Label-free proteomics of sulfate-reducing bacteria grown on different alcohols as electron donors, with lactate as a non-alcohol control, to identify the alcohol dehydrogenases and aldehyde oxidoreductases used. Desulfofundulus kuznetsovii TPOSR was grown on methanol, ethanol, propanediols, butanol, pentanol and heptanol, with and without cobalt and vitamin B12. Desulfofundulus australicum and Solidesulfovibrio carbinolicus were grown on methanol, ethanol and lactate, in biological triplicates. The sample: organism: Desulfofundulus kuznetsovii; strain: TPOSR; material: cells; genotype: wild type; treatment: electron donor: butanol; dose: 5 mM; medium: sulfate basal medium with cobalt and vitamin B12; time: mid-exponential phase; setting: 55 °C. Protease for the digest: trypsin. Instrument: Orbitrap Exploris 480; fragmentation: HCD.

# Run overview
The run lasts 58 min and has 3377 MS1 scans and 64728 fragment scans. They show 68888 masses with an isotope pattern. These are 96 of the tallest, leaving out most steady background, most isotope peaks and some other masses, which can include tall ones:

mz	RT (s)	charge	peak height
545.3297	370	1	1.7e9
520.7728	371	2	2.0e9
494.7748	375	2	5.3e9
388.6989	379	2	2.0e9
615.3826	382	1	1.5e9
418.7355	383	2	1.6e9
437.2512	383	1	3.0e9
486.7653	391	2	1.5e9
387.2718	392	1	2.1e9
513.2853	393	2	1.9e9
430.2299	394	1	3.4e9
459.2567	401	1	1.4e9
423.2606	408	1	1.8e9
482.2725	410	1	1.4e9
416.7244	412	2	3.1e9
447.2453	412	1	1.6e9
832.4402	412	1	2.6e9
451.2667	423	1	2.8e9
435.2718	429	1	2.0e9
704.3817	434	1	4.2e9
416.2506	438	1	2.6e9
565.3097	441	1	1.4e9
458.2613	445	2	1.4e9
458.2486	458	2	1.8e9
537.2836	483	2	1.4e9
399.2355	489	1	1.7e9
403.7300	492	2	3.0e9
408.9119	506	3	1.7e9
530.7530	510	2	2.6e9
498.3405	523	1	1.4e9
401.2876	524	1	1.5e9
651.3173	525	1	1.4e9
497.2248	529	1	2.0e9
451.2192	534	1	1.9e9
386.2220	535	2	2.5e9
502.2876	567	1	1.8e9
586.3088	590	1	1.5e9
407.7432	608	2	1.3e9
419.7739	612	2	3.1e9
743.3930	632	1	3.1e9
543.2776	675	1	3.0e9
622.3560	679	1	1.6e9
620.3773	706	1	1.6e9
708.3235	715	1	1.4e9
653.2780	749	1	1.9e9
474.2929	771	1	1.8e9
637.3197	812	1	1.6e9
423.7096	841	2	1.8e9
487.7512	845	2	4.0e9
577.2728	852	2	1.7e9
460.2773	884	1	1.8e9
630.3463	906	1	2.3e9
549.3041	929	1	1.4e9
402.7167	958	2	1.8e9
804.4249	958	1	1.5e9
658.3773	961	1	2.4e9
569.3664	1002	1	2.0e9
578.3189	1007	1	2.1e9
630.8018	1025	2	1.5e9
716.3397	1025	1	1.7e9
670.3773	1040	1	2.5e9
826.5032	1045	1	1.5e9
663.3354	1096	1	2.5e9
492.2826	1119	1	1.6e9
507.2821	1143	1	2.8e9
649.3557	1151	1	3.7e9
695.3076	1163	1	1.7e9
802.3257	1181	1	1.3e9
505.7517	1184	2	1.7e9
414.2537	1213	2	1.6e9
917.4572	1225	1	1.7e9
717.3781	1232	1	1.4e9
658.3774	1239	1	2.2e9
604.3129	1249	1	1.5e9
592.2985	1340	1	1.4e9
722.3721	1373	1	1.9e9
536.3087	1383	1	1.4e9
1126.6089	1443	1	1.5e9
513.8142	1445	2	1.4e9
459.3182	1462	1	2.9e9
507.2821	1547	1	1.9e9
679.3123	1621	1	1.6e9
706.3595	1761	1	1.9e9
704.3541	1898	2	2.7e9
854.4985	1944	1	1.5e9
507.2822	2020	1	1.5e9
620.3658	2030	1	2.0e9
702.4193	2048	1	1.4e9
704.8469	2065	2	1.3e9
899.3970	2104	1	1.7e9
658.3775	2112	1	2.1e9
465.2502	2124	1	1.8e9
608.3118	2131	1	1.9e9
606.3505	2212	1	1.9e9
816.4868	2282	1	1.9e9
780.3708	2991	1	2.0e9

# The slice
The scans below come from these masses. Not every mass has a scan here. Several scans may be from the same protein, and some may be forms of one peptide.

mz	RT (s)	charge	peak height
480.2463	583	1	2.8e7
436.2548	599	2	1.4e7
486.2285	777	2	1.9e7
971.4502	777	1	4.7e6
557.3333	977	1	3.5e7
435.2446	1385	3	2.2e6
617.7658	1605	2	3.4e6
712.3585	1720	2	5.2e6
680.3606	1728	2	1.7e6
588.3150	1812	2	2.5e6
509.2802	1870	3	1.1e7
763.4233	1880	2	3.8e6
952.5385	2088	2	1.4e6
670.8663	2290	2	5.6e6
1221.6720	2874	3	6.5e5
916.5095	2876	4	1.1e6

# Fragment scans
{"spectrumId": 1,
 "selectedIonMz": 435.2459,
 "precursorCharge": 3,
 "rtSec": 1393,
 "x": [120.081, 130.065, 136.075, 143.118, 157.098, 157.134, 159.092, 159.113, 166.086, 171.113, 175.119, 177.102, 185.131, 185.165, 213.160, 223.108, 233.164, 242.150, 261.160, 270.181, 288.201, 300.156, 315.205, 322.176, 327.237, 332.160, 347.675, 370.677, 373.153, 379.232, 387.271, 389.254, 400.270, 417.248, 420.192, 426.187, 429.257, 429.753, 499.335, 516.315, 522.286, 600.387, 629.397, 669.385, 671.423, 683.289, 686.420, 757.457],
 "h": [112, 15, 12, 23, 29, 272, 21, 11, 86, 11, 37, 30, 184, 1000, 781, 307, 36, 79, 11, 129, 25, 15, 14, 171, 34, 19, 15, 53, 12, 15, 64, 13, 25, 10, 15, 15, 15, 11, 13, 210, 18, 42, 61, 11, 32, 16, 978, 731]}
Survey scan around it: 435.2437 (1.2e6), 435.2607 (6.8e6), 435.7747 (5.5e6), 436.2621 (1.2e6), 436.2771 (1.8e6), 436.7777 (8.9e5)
Fragment matches: y3 +PRK (400.270) | y4 +V (499.335) | y5 +T (600.387) | y6 +A (671.423) | y7++ +W (429.257) | y9++ +AD (522.286) | b2 +FL (261.160) | a2 (233.164) | immonium F (120.081) | immonium W (159.092)
Interpretation: FLADWATVPRK (90%)

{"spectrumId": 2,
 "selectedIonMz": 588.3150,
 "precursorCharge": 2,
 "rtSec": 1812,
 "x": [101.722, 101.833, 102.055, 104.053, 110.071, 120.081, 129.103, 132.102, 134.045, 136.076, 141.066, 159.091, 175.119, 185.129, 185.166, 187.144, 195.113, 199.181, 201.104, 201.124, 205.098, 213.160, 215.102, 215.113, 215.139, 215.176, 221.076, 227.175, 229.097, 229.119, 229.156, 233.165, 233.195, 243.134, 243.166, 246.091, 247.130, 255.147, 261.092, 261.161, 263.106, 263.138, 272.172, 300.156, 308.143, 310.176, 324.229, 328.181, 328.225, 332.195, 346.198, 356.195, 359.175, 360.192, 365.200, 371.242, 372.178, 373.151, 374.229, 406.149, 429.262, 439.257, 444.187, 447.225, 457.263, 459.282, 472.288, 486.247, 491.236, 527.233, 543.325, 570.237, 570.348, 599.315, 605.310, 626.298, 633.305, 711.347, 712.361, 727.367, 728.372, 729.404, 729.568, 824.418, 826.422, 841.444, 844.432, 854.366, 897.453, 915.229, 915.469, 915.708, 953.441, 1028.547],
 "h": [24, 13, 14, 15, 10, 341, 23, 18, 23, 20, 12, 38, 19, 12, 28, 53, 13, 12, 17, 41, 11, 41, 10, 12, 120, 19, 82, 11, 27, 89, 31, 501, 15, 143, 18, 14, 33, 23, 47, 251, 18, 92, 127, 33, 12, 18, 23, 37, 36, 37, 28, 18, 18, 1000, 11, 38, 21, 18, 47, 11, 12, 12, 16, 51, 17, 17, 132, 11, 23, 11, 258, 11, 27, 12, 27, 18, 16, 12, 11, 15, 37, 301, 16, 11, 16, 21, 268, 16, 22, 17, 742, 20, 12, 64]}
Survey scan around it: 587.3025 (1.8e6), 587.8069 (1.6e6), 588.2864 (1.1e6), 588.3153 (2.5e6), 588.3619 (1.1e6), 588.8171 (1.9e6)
Compared with scan 1, the neutral mass is about 128.10 Da lighter. Shared peaks include scan 1's b2. Moved by the same mass, divided by the ion's charge: that scan's y3 to 272.172 (y2 here), y4 to 371.242 (y3 here), y5 to 472.288 (y4 here), y6 to 543.325 (y5 here), y7++ to 365.200 (y6++ here).
Fragment matches: y1 +R (175.119) | y2 +P (272.172) | y3 +V (371.242) | y4 +T (472.288) | y5 +A (543.325) | y6 +W (729.404) | y6++ (365.200) | y7 +D (844.432) | y8 +A (915.469) | y9 +L (1028.547) | b2 +FL (261.161) | b3 +A (332.195) | b4 +D (447.225) | b5 +W (633.305) | y2-NH3 (255.147) | y6-H2O++ (356.195) | y7-H2O (826.422) | y8-H2O (897.453) | a2 (233.165) | a5 (605.310) | int LA (185.129) | int TV (201.124) | int LAD (300.156) | int WAT (359.175) | int ADW (373.151) | int ADWA (444.187) | immonium F (120.081) | immonium W (159.091)
Interpretation: FLADWATVPR (99%)

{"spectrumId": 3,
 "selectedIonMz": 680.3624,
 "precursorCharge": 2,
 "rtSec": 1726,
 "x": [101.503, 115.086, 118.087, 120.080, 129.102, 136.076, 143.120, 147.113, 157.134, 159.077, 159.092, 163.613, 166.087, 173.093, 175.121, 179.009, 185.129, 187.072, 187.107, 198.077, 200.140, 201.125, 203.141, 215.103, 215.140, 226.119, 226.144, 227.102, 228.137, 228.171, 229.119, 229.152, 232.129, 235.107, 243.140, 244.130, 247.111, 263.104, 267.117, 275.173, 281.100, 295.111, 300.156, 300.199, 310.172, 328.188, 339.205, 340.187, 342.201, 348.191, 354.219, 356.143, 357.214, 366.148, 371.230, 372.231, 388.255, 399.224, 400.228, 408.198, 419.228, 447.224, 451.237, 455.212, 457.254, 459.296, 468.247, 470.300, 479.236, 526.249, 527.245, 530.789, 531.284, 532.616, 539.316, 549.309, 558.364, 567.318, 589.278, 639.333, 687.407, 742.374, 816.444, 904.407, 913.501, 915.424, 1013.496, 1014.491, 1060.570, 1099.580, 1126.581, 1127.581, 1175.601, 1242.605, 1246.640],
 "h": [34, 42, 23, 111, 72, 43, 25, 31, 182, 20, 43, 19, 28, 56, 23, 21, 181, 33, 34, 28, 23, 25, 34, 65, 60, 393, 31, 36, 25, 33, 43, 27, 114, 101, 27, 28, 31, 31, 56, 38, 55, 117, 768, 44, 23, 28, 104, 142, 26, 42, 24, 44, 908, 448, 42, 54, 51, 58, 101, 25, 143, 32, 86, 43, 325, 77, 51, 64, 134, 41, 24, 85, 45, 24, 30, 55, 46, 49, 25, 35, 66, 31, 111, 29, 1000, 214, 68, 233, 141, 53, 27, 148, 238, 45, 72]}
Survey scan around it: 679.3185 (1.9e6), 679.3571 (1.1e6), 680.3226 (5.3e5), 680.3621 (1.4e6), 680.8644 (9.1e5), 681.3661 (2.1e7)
Fragment matches: y1 +K (147.113) | y3 +GA (275.173) | y4 +L (388.255) | y5 +A (459.296) | y6 +V (558.364) | y7 +E (687.407) | y8 +E (816.444) | y9 +P (913.501) | y9++ (457.254) | y10 +F (1060.570) | y10++ (530.789) | y11 +D (1175.601) | y12 +A (1246.640) | b2 +LA (185.129) | b3 +D (300.156) | b4 +F (447.224) | y1-H2O (129.102) | y2-H2O (200.140) | y2-NH3 (201.125) | y4-NH3 (371.230) | a2 (157.134) | a4 (419.228) | int PEE (356.143) | int PEEV (455.212) | int PEEVA (526.249) | int PEEVAL (639.333) | immonium F (120.080)
Interpretation: LADFPEEVALGAK (99%)

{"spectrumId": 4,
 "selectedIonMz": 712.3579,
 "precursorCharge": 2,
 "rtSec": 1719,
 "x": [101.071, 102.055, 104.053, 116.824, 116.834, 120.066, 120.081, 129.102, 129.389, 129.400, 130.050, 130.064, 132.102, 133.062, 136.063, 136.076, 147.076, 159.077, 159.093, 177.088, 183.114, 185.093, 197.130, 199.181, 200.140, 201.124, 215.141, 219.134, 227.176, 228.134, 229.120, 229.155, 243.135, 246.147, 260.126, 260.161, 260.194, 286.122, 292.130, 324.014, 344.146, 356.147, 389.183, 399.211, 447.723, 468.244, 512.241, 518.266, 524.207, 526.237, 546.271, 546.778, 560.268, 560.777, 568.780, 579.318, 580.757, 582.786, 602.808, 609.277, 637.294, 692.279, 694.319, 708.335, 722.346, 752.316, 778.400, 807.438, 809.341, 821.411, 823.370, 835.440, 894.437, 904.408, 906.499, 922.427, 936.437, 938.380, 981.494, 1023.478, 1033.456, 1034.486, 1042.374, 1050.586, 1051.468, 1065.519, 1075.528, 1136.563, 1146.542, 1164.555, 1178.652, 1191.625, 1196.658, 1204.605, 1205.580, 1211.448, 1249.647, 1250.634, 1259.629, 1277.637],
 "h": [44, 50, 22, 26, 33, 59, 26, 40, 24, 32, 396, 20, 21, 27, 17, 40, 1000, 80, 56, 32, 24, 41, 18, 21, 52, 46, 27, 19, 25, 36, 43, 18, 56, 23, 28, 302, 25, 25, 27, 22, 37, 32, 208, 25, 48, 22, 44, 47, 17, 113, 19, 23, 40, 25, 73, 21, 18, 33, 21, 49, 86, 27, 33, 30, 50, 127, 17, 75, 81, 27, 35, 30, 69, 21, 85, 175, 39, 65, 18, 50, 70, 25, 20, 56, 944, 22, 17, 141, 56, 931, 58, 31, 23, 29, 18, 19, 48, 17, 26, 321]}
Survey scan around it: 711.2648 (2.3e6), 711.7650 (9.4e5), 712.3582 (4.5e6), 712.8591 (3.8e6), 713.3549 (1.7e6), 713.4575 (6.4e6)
Fragment matches: y1 +Q (147.076) | y2 +I (260.161) | y9 (981.494) | b2 +LD (229.120) | b3 +D (344.146) | b6 +VGH (637.294) | b7 +D (752.316) | b8 +G (809.341) | b9 +L (922.427) | b10 +E (1051.468) | b10++ (526.237) | b11 +L (1164.555) | b11++ (582.786) | b12 +I (1277.637) | y1-NH3 (130.050) | y2-NH3 (243.135) | b9-H2O (904.408) | b10-H2O (1033.456) | b11-H2O (1146.542) | b12-H2O (1259.629) | a2 (201.124) | a9 (894.437) | a10 (1023.478) | a11 (1136.563) | a12 (1249.647) | int LI-CO (199.181) | int LI (227.176) | immonium Q (101.071) | immonium E (102.055)
Interpretation: LDDVGHDGLELIQ (99%)

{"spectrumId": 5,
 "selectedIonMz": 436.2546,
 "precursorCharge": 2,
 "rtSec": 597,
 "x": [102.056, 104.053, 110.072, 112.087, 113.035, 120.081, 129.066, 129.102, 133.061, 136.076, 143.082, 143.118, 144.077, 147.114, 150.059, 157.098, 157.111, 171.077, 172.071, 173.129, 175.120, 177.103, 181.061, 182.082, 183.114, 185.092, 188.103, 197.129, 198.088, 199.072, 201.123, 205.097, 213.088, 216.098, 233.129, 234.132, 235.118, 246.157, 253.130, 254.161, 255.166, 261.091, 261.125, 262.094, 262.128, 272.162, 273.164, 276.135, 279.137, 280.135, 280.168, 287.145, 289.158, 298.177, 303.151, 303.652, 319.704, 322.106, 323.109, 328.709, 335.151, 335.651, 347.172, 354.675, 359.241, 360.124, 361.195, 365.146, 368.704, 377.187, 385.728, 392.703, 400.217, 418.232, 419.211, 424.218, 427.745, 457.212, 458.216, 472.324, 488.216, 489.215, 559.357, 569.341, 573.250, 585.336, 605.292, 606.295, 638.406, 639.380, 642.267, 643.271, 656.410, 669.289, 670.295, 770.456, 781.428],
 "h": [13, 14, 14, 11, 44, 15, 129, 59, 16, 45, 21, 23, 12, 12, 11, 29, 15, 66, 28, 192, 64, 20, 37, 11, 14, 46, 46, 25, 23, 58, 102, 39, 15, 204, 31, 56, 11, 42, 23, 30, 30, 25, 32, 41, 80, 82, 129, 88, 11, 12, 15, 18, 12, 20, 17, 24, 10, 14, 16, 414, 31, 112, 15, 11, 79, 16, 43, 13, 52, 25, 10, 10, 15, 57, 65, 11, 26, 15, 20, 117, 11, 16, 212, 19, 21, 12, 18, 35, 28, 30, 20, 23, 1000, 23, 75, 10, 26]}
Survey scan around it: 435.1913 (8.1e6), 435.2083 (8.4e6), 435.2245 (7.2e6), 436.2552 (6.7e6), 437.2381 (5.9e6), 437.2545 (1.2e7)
Fragment matches: y1 +R (175.120) | y2 +A (246.157) | y3 +I (359.241) | y4 +L (472.324) | y5 +S (559.357) | y6 +P (656.410) | y6++ (328.709) | y7 +N (770.456) | y7++ (385.728) | b2 +TN (216.098) | y6-H2O (638.406) | y6-NH3 (639.380) | y6-H2O++ (319.704) | b2-H2O (198.088) | b2-NH3 (199.072) | a2 (188.103) | precursor-NH3++ (427.745) | int PS-CO (157.098) | int SL-CO (173.129) | int SL-H2O (183.114) | int PS (185.092) | int SL (201.123) | int PSL-H2O (280.168) | int PSL (298.177) | immonium R-NH3 (112.087)
Interpretation: TNPSLIAR (99%)

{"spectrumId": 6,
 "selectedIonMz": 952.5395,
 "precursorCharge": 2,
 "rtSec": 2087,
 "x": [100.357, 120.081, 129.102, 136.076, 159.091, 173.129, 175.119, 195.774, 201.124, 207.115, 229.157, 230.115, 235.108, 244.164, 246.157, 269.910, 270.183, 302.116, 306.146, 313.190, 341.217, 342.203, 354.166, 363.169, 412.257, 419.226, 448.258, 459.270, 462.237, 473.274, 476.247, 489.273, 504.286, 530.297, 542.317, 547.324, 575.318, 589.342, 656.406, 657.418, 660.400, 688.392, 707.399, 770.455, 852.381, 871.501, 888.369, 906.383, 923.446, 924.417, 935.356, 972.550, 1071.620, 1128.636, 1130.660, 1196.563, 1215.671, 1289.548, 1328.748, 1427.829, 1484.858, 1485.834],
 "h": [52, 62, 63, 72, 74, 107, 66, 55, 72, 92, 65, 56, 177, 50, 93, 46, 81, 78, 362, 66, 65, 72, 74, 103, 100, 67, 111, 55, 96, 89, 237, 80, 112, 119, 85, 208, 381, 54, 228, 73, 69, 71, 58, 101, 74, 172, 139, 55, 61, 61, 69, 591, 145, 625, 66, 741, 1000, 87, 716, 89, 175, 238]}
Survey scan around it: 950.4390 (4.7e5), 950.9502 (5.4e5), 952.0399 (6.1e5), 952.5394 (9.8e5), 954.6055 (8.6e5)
Fragment matches: y1 +R (175.119) | y2 +A (246.157) | y6 (656.406) | y7 +N (770.455) | y8 +T (871.501) | y9 +T (972.550) | y10 +V (1071.620) | y11 +G (1128.636) | y12 +S (1215.671) | y13 +I (1328.748) | y14 +V (1427.829) | y15 +G (1484.858) | b2 +AY (235.108) | b3 +A (306.146) | b4 +L (419.226) | b5 +G (476.247) | b6 +V (575.318) | b7 +I (688.392) | a2 (207.115) | a5 (448.258) | a6 (547.324) | int IS-CO (173.129) | int IS (201.124) | int LGV (270.183) | int ALGV (341.217) | immonium Y (136.076)
Interpretation: AYALGVISGVTTNPSLIAR picked at isotope +1 (99%)

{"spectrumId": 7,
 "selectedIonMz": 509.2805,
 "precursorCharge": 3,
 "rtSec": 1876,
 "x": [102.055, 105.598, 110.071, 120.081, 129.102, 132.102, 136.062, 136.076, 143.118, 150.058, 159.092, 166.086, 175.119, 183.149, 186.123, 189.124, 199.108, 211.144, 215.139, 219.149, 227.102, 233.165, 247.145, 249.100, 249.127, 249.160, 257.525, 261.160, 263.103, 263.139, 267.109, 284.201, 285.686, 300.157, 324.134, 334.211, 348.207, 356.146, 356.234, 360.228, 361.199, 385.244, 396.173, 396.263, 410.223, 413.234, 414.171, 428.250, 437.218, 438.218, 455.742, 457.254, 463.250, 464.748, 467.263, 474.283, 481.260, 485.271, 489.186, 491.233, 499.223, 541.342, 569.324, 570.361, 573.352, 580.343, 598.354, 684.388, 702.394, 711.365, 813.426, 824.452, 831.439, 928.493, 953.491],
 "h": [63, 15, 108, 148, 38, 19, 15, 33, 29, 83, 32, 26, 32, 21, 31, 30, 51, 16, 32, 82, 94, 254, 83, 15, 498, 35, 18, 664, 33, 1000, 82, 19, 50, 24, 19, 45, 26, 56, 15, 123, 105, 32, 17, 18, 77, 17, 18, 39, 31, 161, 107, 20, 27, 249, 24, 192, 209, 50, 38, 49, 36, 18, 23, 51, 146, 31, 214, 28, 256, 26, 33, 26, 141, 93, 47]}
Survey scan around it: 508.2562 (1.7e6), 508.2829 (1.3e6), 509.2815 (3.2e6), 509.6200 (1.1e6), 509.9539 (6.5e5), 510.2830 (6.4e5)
Fragment matches: y1 +R (175.119) | y2 +W (361.199) | y3 +L (474.283) | y4 +V (573.352) | y5 +E (702.394) | y6 +E (831.439) | y7 +P (928.493) | y7++ (464.748) | b2 +GK (186.123) | b4 +EL (428.250) | b5 +G (485.271) | b6 +L (598.354) | b7++ +P (348.207) | b8 +E (824.452) | b9 +E (953.491) | y3-NH3 (457.254) | y5-H2O (684.388) | y6-H2O (813.426) | y7-H2O++ (455.742) | b5-H2O (467.263) | b6-H2O (580.343) | a6 (570.361) | int ELG (300.157) | int PEE (356.146) | immonium E (102.055) | immonium W (159.092)
Interpretation: GKELGLPEEVLWR (90%)

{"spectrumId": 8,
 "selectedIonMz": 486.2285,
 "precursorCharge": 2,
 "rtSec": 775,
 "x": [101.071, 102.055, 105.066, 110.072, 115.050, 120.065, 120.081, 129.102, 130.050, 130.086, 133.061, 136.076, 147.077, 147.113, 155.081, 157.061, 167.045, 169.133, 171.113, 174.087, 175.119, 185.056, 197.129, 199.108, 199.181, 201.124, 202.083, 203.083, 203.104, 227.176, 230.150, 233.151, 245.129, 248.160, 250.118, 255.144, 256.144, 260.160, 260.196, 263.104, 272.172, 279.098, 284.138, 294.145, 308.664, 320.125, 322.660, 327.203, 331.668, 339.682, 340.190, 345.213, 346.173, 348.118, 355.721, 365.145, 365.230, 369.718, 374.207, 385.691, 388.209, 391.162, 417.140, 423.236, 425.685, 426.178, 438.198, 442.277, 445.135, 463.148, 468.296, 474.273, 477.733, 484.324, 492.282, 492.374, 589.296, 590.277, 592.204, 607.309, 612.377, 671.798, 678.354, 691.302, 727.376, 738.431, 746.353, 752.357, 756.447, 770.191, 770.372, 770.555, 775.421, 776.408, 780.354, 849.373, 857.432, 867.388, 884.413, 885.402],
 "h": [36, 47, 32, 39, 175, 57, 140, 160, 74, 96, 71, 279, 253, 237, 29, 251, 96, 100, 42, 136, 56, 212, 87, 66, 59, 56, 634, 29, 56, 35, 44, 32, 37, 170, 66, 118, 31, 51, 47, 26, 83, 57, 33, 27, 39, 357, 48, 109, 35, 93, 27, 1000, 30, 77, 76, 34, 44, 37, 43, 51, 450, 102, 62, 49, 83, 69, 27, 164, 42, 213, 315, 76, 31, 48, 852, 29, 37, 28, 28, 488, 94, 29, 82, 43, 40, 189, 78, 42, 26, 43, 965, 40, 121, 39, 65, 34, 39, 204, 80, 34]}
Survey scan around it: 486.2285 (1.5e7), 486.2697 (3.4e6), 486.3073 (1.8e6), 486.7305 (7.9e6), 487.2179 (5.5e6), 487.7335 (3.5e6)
Fragment matches: y1 +K (147.113) | y2 +T (248.160) | y3 +P (345.213) | y4 +F (492.282) | y5 +D (607.309) | y6 +Y (770.372) | y6++ (385.691) | y7 +N (884.413) | b2 +SN (202.083) | b3 +Y (365.145) | y1-H2O (129.102) | y1-NH3 (130.086) | y2-H2O (230.150) | y3-H2O (327.203) | y4-H2O (474.273) | y5-H2O (589.296) | y5-NH3 (590.277) | y6-H2O (752.357) | y7-NH3 (867.388) | b2-NH3 (185.056) | b3-NH3 (348.118) | b4-NH3 (463.148) | a2 (174.087) | int PT-CO (171.113) | int PT (199.108) | int FP (245.129) | int DF (263.104) | int YD (279.098) | immonium F (120.081) | immonium Y (136.076)
Interpretation: SNYDFPTK (99%)

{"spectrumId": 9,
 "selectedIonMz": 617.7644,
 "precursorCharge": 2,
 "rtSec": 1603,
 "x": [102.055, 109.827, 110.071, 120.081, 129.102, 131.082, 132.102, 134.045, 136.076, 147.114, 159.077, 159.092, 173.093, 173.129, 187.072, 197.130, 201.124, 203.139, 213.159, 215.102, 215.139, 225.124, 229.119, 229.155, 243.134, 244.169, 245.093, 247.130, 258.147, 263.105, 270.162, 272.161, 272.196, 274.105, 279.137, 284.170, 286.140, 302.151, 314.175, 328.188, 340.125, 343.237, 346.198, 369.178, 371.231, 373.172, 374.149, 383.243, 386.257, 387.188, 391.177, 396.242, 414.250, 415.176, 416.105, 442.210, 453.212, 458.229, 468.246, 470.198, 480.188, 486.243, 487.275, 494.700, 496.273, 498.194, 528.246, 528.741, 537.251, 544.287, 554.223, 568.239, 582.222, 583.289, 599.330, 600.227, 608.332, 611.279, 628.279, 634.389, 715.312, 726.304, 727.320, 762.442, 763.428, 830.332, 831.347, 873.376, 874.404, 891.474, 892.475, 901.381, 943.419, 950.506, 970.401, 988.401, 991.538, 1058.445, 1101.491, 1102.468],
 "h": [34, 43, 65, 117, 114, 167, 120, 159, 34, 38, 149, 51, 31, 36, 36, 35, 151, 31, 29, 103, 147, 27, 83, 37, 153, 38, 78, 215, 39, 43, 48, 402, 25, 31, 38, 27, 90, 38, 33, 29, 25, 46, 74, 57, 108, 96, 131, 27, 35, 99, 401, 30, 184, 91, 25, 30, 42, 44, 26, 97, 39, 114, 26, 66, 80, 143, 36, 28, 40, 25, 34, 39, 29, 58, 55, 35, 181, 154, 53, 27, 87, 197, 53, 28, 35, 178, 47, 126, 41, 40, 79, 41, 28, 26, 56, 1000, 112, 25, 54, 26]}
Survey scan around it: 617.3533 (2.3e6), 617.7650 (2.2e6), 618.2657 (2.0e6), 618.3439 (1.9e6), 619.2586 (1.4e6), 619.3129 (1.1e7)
Fragment matches: y1 +D (134.045) | y2 +L (247.130) | y7 (874.404) | b2 +SA (159.077) | b3 +D (274.105) | b5 +SH (498.194) | b6 +L (611.279) | b7 +D (726.304) | b8 +F (873.376) | b9 +D (988.401) | b9++ (494.700) | b10 +L (1101.491) | y2-H2O (229.119) | y8-H2O (943.419) | y9-H2O (1058.445) | b5-H2O (480.188) | b9-H2O (970.401) | a2 (131.082) | a5 (470.198) | int DSH (340.125) | int DSHL (453.212) | immonium H (110.071) | immonium F (120.081)
Interpretation: SADSHLDFDLD (99%)

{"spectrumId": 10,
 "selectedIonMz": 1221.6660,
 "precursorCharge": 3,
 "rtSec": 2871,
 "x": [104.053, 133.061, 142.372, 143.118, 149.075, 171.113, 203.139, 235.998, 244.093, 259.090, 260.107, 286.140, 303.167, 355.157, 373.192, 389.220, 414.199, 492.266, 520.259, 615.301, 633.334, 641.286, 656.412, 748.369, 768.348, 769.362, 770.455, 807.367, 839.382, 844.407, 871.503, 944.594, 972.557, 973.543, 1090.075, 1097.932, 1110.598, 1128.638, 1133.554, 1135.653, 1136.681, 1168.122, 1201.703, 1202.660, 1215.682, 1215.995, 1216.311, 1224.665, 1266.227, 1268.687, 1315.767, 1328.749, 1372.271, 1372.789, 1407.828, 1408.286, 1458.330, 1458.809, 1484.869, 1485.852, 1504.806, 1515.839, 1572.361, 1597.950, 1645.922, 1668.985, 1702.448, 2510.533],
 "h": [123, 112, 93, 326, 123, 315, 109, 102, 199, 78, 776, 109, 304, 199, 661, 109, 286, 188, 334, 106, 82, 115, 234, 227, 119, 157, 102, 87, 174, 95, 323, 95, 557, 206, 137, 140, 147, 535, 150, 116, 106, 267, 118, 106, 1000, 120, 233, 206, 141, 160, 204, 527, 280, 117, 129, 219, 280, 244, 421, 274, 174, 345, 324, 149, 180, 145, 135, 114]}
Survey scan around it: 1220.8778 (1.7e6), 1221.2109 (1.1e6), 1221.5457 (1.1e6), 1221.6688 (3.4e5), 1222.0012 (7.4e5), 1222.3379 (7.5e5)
Fragment matches: y6 (656.412) | y7 +N (770.455) | y8 +T (871.503) | y9 +T (972.557) | y11 +GV (1128.638) | y12 +S (1215.682) | y13 +I (1328.749) | y15 +GV (1484.869) | y16 +L (1597.950) | y17 +A (1668.985) | y22++ (1136.681) | y26++ (1372.271) | y28++ +TA (1458.330) | y29++ +D (1515.839) | y30++ +L (1572.361) | y31++ +F (1645.922) | y32++ +L (1702.448) | b2 +MQ (260.107) | b3 +L (373.192) | b4 +F (520.259) | b5 +L (633.334) | b6 +D (748.369) | b10 (1133.554) | b19++ (1090.075) | b21++ +GV (1168.122) | b22++ +I (1224.665) | a4 (492.266) | precursor-NH3+++ (1215.995) | int LG-CO (143.118) | int LG (171.113) | int QLF (389.220) | int ANVE (414.199) | immonium M (104.053)
Interpretation: MQLFLDTANVEEIKKAYALGVISGVTTNPSLIAR (99%)

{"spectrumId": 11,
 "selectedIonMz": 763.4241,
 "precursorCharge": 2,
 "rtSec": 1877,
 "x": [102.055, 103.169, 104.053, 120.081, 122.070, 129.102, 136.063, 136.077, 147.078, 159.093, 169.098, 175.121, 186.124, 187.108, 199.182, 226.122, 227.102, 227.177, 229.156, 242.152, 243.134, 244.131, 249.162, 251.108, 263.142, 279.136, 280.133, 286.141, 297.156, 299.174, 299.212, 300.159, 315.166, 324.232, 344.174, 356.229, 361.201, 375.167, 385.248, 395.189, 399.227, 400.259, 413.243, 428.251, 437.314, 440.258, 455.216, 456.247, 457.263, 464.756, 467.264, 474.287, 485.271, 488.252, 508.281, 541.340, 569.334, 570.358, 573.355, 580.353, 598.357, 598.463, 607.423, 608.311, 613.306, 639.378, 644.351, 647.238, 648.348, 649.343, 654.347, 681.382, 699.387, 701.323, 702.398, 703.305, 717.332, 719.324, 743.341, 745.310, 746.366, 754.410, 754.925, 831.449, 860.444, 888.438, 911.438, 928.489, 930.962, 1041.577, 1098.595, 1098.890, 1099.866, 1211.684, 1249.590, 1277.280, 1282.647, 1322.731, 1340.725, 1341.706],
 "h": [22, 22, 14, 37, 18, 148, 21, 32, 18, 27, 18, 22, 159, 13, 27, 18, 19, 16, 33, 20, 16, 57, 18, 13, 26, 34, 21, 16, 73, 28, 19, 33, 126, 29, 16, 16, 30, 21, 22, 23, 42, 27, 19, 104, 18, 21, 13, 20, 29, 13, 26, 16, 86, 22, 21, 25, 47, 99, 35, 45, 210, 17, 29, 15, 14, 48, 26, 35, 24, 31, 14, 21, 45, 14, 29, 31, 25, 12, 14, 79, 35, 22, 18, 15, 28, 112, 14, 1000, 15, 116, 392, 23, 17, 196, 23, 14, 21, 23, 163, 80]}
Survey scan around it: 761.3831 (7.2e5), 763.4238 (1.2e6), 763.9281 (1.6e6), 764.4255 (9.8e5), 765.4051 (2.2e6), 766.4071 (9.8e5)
Same neutral mass as scan 7, at another charge and at about the same time. Shared peaks include scan 7's y1, y2, y3, y4, y5, y6, y7 and y7++.
Fragment matches: y1 +R (175.121) | y2 +W (361.201) | y3 +L (474.287) | y4 +V (573.355) | y5 +E (702.398) | y6 +E (831.449) | y7 +P (928.489) | y7++ (464.756) | y8 +L (1041.577) | y9 +G (1098.595) | y10 +L (1211.684) | y11 +E (1340.725) | b2 +GK (186.124) | b3 +E (315.166) | b4 +L (428.251) | b5 +G (485.271) | b6 +L (598.357) | y2-NH3 (344.174) | y3-NH3 (457.263) | y11-H2O (1322.731) | b2-NH3 (169.098) | b3-H2O (297.156) | b5-H2O (467.264) | b6-H2O (580.353) | a4 (400.259) | precursor-H2O++ (754.410) | int PE (227.102) | int EL (243.134) | int ELG (300.159) | int ELGL (413.243) | int PEEV (455.216) | immonium E (102.055) | immonium W (159.093)
Interpretation: GKELGLPEEVLWR (99%)

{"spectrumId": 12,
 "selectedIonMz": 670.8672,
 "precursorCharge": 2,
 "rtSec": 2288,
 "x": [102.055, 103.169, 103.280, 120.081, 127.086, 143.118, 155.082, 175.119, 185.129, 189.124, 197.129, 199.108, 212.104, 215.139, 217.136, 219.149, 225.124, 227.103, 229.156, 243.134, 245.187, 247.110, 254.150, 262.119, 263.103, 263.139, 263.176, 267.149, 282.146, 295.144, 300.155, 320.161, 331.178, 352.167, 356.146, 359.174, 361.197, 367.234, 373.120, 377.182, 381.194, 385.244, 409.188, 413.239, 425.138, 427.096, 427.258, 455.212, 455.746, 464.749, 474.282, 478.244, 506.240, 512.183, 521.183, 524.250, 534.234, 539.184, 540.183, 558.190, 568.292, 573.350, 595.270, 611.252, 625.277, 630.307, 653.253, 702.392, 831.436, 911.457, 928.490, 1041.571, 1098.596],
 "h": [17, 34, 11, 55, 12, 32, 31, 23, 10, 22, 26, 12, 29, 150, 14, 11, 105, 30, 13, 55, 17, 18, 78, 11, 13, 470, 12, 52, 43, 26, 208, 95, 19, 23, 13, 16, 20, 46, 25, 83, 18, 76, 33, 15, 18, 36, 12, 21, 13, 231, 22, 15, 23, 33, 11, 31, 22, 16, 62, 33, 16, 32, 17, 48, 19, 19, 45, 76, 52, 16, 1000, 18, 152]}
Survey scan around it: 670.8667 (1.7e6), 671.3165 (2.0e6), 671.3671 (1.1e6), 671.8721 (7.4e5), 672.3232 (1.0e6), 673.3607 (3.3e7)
Against scan 7, the neutral mass is about 185.10 Da lighter. Recurring here: scan 7's y1, y2, y3, y4, y5, y6, y7 and y7++.
Fragment matches: y1 +R (175.119) | y2 +W (361.197) | y3 +L (474.282) | y4 +V (573.350) | y5 +E (702.392) | y6 +E (831.436) | y7 +P (928.490) | y7++ (464.749) | y8 +L (1041.571) | y9 +G (1098.596) | b2 +EL (243.134) | b3 +G (300.155) | b4 +L (413.239) | y7-NH3 (911.457) | y7-H2O++ (455.746) | b2-H2O (225.124) | b3-H2O (282.146) | a1 (102.055) | a2 (215.139) | a4 (385.244) | int PE-CO (199.108) | int PE (227.103) | int PEE (356.146) | int PEEV (455.212)
Interpretation: ELGLPEEVLWR (99%)

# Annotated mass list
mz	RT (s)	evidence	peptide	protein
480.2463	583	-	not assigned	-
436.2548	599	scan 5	TNPSLIAR	tal
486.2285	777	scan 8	SNYDFPTK	a variant or close relative of tal
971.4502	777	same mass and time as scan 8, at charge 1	SNYDFPTK	a variant or close relative of tal
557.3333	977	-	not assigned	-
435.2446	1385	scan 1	FLADWATVPRK	tal
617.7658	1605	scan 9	SADSHLDFDLD	argS
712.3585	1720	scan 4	LDDVGHDGLELIQ	tal
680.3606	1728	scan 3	LADFPEEVALGAK	argS
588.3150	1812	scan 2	FLADWATVPR	tal
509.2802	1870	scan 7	GKELGLPEEVLWR	guaA
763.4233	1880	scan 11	GKELGLPEEVLWR	guaA
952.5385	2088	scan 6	AYALGVISGVTTNPSLIAR picked at isotope +1	tal
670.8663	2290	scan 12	ELGLPEEVLWR	guaA
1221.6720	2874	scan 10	MQLFLDTANVEEIKKAYALGVISGVTTNPSLIAR	tal
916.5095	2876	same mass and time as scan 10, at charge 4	MQLFLDTANVEEIKKAYALGVISGVTTNPSLIAR	tal

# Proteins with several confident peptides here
- Scans 1, 2, 4, 5, 6, 8 and 10: 7 peptides of Probable transaldolase (tal, A0A1M6KCQ2, Desulfofundulus thermosubterraneus) or of its close relatives.
- Scans 3 and 9: 2 peptides of Arginine--tRNA ligase (argS, A0A1M6KBN1, Desulfofundulus thermosubterraneus). These scans cover residues 417-427 and 482-494 of its 558 residues.
- Scans 7, 11 and 12: 2 peptides of GMP synthase [glutamine-hydrolyzing] (guaA, A0A1M6IVY8, Desulfofundulus thermosubterraneus). These scans cover residues 377-389 of its 514 residues.